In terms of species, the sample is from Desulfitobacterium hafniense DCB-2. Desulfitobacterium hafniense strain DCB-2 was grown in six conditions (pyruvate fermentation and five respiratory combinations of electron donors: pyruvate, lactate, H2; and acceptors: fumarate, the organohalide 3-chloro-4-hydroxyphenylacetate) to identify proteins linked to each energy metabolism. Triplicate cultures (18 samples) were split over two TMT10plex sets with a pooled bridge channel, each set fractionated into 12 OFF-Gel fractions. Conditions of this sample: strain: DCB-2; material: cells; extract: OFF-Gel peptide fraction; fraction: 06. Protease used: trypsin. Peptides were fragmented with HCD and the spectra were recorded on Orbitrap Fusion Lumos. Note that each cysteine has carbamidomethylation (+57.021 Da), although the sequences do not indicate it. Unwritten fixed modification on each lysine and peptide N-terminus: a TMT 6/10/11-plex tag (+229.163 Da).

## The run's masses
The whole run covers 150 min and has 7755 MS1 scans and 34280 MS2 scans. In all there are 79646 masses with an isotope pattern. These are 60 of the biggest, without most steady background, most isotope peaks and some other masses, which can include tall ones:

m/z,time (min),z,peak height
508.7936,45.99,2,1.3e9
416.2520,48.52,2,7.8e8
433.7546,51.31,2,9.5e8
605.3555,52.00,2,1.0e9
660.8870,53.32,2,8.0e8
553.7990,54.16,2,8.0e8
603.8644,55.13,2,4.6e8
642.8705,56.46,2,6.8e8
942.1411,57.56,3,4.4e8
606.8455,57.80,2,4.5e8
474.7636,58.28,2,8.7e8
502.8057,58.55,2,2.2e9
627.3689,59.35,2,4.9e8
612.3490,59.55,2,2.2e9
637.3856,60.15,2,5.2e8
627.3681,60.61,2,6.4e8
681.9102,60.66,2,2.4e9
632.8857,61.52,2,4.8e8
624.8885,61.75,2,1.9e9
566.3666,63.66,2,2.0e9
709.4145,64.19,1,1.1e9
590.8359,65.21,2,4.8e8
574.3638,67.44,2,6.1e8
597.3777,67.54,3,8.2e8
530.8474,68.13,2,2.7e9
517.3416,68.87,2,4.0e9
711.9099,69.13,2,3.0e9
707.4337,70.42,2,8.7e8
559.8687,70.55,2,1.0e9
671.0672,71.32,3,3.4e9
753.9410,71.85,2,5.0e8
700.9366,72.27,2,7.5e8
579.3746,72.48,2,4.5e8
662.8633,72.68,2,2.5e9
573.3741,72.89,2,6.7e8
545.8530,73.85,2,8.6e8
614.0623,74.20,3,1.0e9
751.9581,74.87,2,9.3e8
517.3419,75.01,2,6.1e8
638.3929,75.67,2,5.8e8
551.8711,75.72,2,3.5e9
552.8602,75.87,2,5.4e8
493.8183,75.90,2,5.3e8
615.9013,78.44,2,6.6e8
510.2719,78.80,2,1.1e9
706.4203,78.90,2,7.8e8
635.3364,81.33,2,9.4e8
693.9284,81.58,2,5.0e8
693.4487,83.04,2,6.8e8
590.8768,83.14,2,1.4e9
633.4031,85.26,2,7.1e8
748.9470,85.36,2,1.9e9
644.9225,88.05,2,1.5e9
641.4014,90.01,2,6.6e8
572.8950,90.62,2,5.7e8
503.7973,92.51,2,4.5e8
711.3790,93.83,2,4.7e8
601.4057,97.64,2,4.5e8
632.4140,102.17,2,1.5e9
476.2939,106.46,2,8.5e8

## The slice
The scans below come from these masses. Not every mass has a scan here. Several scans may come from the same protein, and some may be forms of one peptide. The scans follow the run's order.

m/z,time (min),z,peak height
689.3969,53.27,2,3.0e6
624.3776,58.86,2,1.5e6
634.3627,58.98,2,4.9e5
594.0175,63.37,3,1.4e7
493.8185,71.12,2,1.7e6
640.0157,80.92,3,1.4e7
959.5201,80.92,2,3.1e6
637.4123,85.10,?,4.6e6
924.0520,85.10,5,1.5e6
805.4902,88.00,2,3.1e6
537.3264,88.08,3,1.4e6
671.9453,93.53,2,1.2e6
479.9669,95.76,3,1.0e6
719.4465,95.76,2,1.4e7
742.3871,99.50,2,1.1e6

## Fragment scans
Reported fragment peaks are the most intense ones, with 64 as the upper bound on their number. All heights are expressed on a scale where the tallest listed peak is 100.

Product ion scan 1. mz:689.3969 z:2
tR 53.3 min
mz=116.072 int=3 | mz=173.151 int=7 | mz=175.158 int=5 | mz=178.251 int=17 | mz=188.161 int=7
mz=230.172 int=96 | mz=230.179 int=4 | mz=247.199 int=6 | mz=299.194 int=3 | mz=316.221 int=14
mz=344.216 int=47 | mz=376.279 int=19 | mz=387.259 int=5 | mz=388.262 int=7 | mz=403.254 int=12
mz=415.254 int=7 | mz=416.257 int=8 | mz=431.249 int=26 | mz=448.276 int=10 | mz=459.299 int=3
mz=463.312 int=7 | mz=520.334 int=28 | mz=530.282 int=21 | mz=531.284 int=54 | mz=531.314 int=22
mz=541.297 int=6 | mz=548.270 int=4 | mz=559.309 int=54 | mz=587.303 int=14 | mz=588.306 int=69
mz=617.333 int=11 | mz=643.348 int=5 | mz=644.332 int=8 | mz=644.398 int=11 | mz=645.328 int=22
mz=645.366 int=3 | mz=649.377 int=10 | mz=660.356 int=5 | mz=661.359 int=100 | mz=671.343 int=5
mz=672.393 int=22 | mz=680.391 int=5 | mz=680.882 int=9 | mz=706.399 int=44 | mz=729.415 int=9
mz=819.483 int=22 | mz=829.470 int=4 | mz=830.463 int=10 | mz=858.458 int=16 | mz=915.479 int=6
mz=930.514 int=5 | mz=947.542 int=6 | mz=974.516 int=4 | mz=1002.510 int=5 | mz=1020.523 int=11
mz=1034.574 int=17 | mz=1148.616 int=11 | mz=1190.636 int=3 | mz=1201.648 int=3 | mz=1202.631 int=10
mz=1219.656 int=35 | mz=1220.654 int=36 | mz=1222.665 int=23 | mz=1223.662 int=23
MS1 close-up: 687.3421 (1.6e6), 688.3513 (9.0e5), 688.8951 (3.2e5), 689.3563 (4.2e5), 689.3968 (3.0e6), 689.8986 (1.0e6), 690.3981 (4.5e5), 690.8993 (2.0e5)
Interpretation: NSQIGEGSK (prob. 99%)
Protein: Bifunctional protein GlmU (glmU, B8FY55)
Fragment ions: whole tag (230.172), b3 (559.309), b1 (344.216), y5 (706.399), y3 (520.334), b2 (431.249), y6 (819.483), a3 (531.314), b4 (672.393), y1 (376.279), y8 (1034.574), b6 (858.458), a1 (316.221), a2 (403.254), a4 (644.398), y4 (649.377), a6 (830.463), b5 (729.415), precursor-NH3++ (680.882), y2 (463.312), b3-H2O (541.297), b7 (915.479), y7 (947.542), precursor-H2O++ (680.391), b8 (1002.510), y7-NH3 (930.514), a8 (974.516)

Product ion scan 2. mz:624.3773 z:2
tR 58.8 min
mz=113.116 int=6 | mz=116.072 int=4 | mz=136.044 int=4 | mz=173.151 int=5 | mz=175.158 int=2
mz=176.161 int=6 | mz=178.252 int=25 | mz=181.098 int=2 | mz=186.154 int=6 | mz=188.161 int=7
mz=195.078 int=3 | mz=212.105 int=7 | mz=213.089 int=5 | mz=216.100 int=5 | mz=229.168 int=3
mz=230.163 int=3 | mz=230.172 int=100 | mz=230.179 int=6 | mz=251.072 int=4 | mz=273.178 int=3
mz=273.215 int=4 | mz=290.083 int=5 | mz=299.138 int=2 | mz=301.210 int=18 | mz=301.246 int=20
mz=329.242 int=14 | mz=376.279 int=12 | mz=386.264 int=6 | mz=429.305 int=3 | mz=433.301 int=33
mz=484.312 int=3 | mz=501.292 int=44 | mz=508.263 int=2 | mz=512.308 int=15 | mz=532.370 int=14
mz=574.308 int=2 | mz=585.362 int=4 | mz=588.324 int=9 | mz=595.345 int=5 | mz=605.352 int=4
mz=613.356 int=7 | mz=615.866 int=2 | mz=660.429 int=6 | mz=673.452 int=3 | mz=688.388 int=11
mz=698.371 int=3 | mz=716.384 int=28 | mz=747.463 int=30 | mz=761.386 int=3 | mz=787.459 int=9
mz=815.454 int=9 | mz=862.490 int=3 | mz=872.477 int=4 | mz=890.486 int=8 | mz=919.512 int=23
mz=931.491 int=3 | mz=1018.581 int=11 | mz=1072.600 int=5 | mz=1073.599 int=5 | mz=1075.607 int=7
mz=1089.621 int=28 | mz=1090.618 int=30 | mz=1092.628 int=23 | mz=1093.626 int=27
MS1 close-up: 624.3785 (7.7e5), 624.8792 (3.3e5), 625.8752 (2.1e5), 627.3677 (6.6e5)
Interpretation: VGDSQVGK (prob. 99%)
Protein: Bifunctional protein GlmU (glmU, B8FY55)
Fragment ions: whole tag (230.172), b3 (501.292), y2 (433.301), y5 (747.463), b5 (716.384), y7 (919.512), a1 (301.246), b1 (329.242), y3 (532.370), y1 (376.279), a5 (688.388), b4 (588.324), b6 (815.454), a6 (787.459), y4 (660.429), b2 (386.264), b7 (872.477), y6 (862.490), b5-H2O (698.371), precursor-NH3++ (615.866)

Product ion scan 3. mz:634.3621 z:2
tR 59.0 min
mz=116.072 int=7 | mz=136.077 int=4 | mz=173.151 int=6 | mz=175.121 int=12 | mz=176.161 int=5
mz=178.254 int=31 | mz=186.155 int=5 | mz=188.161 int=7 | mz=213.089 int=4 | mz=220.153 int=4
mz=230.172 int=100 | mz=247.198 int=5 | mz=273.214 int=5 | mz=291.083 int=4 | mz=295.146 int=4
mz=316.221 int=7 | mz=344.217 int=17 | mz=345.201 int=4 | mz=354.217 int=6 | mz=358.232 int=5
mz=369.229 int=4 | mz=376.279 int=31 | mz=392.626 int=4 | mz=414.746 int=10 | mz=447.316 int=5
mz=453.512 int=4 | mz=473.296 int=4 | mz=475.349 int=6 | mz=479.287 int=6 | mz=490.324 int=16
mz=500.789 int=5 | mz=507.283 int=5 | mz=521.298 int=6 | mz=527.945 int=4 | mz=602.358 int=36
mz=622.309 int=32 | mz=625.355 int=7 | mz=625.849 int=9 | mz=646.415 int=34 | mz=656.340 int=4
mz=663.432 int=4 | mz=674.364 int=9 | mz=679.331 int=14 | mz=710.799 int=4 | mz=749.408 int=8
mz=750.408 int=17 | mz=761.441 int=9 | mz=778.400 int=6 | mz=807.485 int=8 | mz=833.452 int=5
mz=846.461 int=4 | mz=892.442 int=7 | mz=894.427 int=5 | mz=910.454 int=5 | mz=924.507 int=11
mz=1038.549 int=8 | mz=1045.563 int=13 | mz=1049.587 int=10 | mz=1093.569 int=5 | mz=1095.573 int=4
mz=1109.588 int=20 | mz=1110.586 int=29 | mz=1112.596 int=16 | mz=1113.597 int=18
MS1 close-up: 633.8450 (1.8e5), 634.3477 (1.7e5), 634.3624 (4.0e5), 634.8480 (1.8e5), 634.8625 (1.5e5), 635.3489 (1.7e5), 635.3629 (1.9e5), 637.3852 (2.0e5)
Interpretation: NYDGVNK (prob. 99%)
Protein: Bifunctional protein GlmU (glmU, B8FY55)
Fragment ions: whole tag (230.172), y4 (646.415), b3 (622.309), y1 (376.279), b1 (344.217), a5 (750.408), y2 (490.324), b4 (679.331), y6 (924.507), y5 (761.441), precursor-NH3++ (625.849), precursor-H2O++ (625.355), a1 (316.221), b6 (892.442), a2 (479.287), b5 (778.400), b2 (507.283), immonium Y (136.077), y2-NH3 (473.296)

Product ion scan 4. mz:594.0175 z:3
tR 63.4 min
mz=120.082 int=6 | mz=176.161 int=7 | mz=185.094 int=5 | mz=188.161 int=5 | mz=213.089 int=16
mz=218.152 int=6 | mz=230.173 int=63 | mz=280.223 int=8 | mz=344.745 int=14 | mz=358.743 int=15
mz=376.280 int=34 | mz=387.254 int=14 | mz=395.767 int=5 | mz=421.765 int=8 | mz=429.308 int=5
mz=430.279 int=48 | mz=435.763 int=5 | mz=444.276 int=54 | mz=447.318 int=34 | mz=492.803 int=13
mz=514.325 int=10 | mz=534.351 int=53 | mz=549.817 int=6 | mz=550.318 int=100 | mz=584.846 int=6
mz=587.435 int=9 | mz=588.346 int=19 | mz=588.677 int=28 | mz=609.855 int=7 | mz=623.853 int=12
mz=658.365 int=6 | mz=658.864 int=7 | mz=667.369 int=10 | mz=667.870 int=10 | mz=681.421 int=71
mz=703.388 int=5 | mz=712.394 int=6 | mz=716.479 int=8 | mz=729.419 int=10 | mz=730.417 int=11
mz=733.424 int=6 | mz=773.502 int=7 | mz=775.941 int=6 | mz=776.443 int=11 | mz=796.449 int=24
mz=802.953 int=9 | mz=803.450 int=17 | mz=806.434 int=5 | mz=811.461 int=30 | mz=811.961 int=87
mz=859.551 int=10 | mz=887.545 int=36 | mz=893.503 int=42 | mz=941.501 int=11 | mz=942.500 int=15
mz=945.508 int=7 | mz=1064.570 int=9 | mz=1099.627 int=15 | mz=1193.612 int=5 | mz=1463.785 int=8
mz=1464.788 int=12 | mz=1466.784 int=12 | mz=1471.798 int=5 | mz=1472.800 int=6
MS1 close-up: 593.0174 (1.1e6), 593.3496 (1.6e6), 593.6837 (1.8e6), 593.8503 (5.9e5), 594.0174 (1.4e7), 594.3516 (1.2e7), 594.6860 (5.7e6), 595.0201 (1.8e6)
Interpretation: KEGNPDFSAK (prob. 99%)
Protein: Iron-sulfur cluster carrier protein (DSY3438, Q24RW5)
Fragment ions: b6++ (550.318), y4 (681.421), whole tag (230.173), b4++ (444.276), y3 (534.351), y6 (893.503), b4 (887.545), y2 (447.318), y1 (376.280), precursor-NH3+++ isotope (588.677), y5 (796.449), precursor-NH3+++ (588.346), int PD (213.089), b2++ (358.743), b6 (1099.627), b3++ (387.254), b5++ (492.803), b7++ (623.853), b8++ isotope (667.870), b8++ (667.369), a4 (859.551), b1 (587.435), y8 (1064.570), b2 (716.479), b8-H2O++ isotope (658.864), b3 (773.502), b8-H2O++ (658.365), immonium F (120.082), y9 (1193.612), b4-NH3++ (435.763), y2-H2O (429.308), int PD-CO (185.094)

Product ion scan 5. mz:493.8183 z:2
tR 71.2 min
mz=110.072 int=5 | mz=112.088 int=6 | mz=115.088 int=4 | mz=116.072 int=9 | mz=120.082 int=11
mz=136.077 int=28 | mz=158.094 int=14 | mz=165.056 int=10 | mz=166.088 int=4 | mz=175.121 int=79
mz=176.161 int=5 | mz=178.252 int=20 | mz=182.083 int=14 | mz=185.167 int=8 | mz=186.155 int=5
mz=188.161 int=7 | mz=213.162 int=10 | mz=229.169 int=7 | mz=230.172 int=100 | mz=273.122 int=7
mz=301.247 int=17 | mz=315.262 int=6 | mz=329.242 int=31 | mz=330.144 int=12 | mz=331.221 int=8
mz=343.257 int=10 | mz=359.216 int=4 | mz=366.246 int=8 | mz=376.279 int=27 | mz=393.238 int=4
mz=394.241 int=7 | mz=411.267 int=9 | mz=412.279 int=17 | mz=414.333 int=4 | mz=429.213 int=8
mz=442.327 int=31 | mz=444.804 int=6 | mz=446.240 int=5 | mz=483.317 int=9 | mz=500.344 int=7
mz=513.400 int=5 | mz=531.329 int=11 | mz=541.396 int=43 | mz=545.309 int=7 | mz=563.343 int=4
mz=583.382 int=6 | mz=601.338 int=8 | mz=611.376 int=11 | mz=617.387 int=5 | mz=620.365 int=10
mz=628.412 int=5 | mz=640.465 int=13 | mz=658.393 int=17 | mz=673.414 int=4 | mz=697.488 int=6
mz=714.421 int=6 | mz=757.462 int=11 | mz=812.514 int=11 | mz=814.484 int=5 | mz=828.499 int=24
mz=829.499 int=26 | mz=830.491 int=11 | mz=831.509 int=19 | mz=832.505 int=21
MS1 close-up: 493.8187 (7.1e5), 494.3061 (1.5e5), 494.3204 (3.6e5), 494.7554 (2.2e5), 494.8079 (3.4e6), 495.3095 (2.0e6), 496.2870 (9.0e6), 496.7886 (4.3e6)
Interpretation: VIVVGDR (prob. 99%)
Protein: Transposase IS1634 family protein (Dhaf_1448, B8FNX6)
Fragment ions: whole tag (230.172), y1 (175.121), b3 (541.396), b2 (442.327), b1 (329.242), y6 (658.393), a1 (301.247), y1-NH3 (158.094), b4 (640.465), y3-NH3 (330.144), b6 (812.514), y4-NH3 (429.213), y5 (545.309), y2-NH3 (273.122), immonium R-NH3 (112.088), b5 (697.488), y4 (446.240), a3 (513.400), a2 (414.333)

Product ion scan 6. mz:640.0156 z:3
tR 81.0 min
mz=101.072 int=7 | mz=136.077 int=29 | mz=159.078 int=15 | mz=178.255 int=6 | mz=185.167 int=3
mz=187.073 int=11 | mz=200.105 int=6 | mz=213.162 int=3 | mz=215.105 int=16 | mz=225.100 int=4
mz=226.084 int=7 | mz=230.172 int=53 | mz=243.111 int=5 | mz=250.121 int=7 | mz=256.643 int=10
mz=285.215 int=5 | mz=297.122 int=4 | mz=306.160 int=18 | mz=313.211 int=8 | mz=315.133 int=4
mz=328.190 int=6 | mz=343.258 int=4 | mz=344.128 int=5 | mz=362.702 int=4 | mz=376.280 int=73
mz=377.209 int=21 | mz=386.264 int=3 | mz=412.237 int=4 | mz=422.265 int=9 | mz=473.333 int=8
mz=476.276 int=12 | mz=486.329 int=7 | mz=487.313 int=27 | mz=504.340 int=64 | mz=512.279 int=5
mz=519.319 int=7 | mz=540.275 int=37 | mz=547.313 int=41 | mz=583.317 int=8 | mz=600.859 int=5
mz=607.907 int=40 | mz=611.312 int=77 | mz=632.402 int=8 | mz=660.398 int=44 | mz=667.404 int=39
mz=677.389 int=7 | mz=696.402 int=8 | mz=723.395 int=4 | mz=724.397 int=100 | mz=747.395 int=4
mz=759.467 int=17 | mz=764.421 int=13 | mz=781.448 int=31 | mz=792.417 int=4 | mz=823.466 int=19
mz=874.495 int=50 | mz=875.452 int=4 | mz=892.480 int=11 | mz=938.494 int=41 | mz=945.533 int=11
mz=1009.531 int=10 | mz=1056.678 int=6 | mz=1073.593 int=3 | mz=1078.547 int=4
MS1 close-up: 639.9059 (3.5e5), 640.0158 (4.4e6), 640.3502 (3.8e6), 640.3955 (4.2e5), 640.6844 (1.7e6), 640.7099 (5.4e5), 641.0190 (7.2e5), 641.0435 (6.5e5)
Interpretation: M(+15.99)YALVDAQNYQK (prob. 99%)
Protein: Uncharacterized protein (Dhaf_0992, B8FYG5)
Fragment ions: b4 (724.397), b3 (611.312), y1 (376.280), y2 (504.340), whole tag (230.172), b6-CH4SO (874.495), b4-CH4SO (660.398), b3-CH4SO (547.313), b6 (938.494), y3 (667.404), b2 (540.275), y4 (781.448), immonium Y (136.077), y2-NH3 (487.313), b1 (377.209), b5 (823.466), b5-CH4SO (759.467), int VD (215.105), int DA-CO (159.078), y4-NH3 (764.421), b2-CH4SO (476.276), int DA (187.073), y5-NH3 (892.480), b7-CH4SO (945.533), b7 (1009.531), a4 (696.402), a3 (583.317), immonium Q (101.072), y2-H2O (486.329), int LVD (328.190), int AQ (200.105), int QN (243.111), a2 (512.279), y7-NH3 (1078.547), int DAQ (315.133), b8-CH4SO (1073.593), int LV (213.162), int LV-CO (185.167)

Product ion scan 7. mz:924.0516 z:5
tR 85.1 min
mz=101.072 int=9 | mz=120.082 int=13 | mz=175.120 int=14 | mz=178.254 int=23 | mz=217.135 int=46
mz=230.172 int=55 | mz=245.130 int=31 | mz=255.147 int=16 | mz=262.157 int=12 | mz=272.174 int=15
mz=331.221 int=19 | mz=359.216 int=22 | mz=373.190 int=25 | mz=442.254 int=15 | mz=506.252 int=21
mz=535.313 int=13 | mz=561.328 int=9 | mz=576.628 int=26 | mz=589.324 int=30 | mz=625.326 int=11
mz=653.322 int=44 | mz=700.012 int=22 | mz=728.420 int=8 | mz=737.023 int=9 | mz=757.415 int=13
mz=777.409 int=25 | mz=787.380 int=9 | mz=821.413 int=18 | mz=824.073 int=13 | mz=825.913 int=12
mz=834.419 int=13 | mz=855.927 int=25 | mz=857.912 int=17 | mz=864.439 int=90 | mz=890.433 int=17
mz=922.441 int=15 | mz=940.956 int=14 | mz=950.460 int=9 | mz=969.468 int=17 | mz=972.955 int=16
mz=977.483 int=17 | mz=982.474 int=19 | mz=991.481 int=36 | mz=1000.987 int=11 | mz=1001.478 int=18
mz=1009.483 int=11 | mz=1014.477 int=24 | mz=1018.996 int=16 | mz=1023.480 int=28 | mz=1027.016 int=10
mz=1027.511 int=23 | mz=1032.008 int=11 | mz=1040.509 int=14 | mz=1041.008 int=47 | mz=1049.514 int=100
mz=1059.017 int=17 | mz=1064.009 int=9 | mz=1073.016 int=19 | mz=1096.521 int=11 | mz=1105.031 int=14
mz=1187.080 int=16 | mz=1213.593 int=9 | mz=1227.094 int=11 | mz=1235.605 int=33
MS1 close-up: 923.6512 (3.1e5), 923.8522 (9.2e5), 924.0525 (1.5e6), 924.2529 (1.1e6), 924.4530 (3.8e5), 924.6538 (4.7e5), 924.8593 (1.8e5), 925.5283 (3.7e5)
Interpretation: no reliable match

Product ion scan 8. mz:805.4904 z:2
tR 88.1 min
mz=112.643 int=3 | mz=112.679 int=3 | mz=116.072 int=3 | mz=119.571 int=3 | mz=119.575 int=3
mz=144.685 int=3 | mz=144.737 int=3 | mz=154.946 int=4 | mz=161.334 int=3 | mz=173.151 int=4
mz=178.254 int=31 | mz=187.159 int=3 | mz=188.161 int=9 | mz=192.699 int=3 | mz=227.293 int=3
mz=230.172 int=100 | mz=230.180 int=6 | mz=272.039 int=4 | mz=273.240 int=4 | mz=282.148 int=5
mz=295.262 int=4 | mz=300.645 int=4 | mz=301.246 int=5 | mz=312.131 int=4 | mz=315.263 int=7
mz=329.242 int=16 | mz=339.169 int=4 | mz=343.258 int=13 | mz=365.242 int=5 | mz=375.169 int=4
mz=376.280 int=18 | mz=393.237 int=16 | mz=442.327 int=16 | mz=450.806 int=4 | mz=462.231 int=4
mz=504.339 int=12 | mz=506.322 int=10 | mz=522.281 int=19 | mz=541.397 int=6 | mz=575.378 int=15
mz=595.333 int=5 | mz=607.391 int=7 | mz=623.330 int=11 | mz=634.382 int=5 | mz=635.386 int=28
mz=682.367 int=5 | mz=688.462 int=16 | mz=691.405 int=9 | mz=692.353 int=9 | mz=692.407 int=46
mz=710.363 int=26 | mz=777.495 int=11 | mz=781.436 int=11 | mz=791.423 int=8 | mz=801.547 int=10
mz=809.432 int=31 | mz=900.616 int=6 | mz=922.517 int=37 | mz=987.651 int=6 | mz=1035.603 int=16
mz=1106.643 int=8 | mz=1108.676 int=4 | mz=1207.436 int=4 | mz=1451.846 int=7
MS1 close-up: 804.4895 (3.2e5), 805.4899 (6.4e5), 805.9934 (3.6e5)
Interpretation: YETSVLLAQK (prob. 99%)
Protein: N-acetylmuramoyl-L-alanine amidase (Dhaf_2674, B8FW88)
Fragment ions: whole tag (230.172), b6 (922.517), b5 (809.432), b4 (710.363), b2 (522.281), y1 (376.280), y4 (688.462), b7 (1035.603), b1 (393.237), y3 (575.378), y2 (504.339), a5 (781.436), b3 (623.330), y5 (801.547), b4-H2O (692.353), b8 (1106.643), b5-H2O (791.423), y6 (900.616), y7 (987.651), a3 (595.333), a4 (682.367), a1 (365.242)

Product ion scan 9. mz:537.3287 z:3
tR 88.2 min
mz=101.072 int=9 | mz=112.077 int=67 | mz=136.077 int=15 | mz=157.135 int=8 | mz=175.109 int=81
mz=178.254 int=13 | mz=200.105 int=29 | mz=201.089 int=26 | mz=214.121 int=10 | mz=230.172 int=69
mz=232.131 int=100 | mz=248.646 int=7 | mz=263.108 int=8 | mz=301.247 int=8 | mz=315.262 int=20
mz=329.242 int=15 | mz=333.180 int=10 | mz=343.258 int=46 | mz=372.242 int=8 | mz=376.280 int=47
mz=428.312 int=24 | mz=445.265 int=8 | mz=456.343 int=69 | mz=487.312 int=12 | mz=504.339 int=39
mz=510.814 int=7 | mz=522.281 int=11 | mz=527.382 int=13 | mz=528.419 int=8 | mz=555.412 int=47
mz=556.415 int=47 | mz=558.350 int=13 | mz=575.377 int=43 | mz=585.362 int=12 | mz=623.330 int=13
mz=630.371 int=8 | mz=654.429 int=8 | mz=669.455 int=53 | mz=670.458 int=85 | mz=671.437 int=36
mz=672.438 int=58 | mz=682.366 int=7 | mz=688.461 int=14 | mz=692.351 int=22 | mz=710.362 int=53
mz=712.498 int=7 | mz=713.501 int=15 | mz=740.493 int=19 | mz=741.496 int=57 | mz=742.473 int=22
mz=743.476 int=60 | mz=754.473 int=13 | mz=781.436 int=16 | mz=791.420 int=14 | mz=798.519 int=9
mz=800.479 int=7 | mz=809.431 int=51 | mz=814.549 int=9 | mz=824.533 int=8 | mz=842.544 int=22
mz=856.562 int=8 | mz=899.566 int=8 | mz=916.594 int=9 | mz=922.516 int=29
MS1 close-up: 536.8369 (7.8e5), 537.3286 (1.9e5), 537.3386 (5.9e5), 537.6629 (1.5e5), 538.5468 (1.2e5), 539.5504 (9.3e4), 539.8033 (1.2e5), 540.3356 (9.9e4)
Same neutral mass as scan 8, at another charge and at about the same time. The peaks in common include scan 8's b3, b4, b5, b6, y1, y2, y3 and y4.
Interpretation: YETSVLLAQK (prob. 99%)
Protein: N-acetylmuramoyl-L-alanine amidase (Dhaf_2674, B8FW88)
Fragment ions: whole tag (230.172), b4 (710.362), b5 (809.431), y1 (376.280), y3 (575.377), y2 (504.339), y4-NH3 (671.437), b6 (922.516), b4-H2O (692.351), a5 (781.436), immonium Y (136.077), b5-H2O (791.420), y4 (688.461), y3-NH3 (558.350), b3 (623.330), y2-NH3 (487.312), b2 (522.281), immonium Q (101.072), a4 (682.366)

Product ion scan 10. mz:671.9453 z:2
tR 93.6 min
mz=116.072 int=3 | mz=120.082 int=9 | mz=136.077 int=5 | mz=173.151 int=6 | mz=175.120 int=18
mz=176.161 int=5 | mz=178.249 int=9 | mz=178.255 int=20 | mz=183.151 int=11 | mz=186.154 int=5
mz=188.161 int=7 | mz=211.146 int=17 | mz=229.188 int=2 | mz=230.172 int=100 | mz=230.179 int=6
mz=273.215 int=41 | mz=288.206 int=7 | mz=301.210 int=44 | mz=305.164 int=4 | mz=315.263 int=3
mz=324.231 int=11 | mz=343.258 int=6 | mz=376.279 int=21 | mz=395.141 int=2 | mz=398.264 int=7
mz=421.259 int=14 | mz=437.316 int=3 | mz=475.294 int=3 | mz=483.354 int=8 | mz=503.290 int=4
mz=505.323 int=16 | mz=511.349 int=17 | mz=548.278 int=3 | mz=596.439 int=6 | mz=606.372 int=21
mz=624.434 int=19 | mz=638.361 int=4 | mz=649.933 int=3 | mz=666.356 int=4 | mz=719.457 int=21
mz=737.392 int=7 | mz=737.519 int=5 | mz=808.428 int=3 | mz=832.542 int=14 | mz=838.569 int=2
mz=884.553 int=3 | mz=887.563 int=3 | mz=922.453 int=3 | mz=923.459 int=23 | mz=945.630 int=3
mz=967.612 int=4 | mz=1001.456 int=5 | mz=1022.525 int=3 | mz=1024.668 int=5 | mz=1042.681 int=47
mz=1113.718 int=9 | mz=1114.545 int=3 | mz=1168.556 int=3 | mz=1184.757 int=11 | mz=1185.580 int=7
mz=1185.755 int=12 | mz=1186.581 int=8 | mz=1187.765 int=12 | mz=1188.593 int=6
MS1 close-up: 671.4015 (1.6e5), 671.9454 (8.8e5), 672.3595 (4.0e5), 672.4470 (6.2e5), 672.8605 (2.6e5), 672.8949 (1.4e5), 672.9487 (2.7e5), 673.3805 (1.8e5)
Interpretation: APLLLTEK (prob. 99%)
Protein: N-acetylmuramoyl-L-alanine amidase (Dhaf_2674, B8FW88)
Fragment ions: whole tag (230.172), y7 (1042.681), b1 (301.210), a1 (273.215), y3 (606.372), y1 (376.279), y4 (719.457), b4 (624.434), int PL (211.146), b3 (511.349), y2 (505.323), y5 (832.542), int PL-CO (183.151), int PLL (324.231), a3 (483.354), b2 (398.264), a4 (596.439), y7-H2O (1024.668), b5 (737.519), b7 (967.612), int PLLL (437.316), y6 (945.630), b6 (838.569)

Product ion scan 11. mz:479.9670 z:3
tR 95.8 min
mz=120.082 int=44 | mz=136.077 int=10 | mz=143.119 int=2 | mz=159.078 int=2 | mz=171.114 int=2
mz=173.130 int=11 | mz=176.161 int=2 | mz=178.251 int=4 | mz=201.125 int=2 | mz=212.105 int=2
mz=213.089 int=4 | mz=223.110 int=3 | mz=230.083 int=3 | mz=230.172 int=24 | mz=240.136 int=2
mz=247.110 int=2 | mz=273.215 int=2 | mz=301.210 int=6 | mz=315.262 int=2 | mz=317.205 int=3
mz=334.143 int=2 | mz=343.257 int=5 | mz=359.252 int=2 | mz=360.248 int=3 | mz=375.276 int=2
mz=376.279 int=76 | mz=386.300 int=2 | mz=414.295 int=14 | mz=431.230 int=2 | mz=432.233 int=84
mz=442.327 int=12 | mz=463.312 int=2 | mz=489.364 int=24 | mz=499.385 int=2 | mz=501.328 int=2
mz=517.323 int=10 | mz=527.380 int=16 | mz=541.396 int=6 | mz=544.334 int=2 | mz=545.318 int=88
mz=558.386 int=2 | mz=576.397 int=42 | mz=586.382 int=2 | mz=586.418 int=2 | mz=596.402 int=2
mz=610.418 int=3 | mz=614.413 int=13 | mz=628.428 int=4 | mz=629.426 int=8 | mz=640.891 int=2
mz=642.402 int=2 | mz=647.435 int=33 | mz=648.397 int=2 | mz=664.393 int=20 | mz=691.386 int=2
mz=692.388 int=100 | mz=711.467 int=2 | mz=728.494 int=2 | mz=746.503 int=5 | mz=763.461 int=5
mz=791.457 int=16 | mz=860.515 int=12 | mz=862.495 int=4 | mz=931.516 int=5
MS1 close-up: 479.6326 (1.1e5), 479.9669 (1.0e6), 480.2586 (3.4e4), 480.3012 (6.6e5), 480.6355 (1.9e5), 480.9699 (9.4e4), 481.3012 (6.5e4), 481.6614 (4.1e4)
Interpretation: SDIFVASIK (prob. 99%)
Protein: Uncharacterized protein (Dhaf_0992, B8FYG5)
Fragment ions: b4 (692.388), b3 (545.318), b2 (432.233), y1 (376.279), immonium F (120.082), y3 (576.397), y4 (647.435), whole tag (230.172), y2 (489.364), a4 (664.393), b5 (791.457), int SI-CO (173.130), a3 (517.323), y4-H2O (629.426), b7-H2O (931.516), a5 (763.461), y5 (746.503), b6 (862.495), b1 (317.205), int VA-CO (143.119), y5-H2O (728.494), y3-H2O (558.386), y1-NH3 (359.252), int AS (159.078), int SI (201.125), int VA (171.114)

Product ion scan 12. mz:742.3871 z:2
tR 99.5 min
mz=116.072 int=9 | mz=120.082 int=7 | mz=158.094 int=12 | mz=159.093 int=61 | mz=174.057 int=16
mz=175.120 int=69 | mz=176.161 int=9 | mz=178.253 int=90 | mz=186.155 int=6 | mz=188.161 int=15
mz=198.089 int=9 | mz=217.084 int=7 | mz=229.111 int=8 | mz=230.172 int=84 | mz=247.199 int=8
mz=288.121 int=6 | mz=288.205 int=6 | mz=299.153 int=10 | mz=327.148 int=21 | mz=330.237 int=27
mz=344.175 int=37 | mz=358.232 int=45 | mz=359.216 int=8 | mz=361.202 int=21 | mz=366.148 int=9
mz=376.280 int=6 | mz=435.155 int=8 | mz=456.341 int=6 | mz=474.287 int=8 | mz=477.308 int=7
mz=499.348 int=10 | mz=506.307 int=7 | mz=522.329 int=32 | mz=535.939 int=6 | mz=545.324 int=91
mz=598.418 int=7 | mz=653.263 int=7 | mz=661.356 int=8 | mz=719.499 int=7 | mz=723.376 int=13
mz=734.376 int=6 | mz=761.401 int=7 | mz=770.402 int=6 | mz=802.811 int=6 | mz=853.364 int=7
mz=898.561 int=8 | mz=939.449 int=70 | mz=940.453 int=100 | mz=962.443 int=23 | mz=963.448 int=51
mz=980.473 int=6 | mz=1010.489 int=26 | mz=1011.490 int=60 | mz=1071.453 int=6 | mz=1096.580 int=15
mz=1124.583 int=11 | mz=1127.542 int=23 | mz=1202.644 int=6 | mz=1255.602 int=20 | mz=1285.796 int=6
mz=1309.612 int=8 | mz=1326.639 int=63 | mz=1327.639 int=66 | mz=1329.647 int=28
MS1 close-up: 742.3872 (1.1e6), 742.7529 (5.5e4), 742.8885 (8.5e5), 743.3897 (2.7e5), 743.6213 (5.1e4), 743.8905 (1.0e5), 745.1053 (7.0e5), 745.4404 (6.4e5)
Interpretation: QFW(+31.99)TDAIWR (prob. 90%)
Protein: Iron-sulfur cluster carrier protein (DSY3438, Q24RW5)
Fragment ions: y4 (545.324), whole tag (230.172), b5 (939.449), y1 (175.120), immonium W (159.093), b1 (358.232), y2-NH3 (344.175), a1 (330.237), b6 (1010.489), y7-NH3 (962.443), y2 (361.202), b3 (723.376), y1-NH3 (158.094), int W(+31.99)TD (435.155), y3 (474.287), immonium F (120.082), a2 (477.308), y6 (761.401), int TDA (288.121)

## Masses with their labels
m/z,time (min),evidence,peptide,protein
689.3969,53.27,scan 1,NSQIGEGSK,glmU
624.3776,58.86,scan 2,VGDSQVGK,glmU
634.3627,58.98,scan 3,NYDGVNK,glmU
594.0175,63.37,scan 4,KEGNPDFSAK,Iron-sulfur cluster carrier protein (Q24RW5)
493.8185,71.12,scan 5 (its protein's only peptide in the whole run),VIVVGDR,Transposase IS1634 family protein (B8FNX6) (rests on one peptide)
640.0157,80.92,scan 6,M(+15.99)YALVDAQNYQK,Uncharacterized protein (B8FYG5)
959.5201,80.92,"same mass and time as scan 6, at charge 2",M(+15.99)YALVDAQNYQK,Uncharacterized protein (B8FYG5)
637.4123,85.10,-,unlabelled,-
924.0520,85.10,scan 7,unlabelled,-
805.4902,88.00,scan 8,YETSVLLAQK,N-acetylmuramoyl-L-alanine amidase (B8FW88)
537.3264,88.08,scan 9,YETSVLLAQK,N-acetylmuramoyl-L-alanine amidase (B8FW88)
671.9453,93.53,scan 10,APLLLTEK,N-acetylmuramoyl-L-alanine amidase (B8FW88)
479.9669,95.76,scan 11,SDIFVASIK,Uncharacterized protein (B8FYG5)
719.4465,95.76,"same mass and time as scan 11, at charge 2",SDIFVASIK,Uncharacterized protein (B8FYG5)
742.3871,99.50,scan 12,QFW(+31.99)TDAIWR,Iron-sulfur cluster carrier protein (Q24RW5)

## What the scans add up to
- Scans 1, 2 and 3: 3 peptides of Bifunctional protein GlmU (glmU, B8FY55). These scans cover residues 350-358, 365-372 and 384-390 of its 453 residues.
- Scans 4 and 12: 2 peptides of Iron-sulfur cluster carrier protein (DSY3438, Q24RW5). These scans cover residues 20-29 and 136-144 of its 282 residues.
- Scans 6 and 11: 2 peptides of Uncharacterized protein (Dhaf_0992, B8FYG5). These scans cover residues 421-432 and 493-501 of its 533 residues.
- Scans 8, 9 and 10: 2 peptides of N-acetylmuramoyl-L-alanine amidase (Dhaf_2674, B8FW88). These scans cover residues 141-150 and 277-284 of its 860 residues.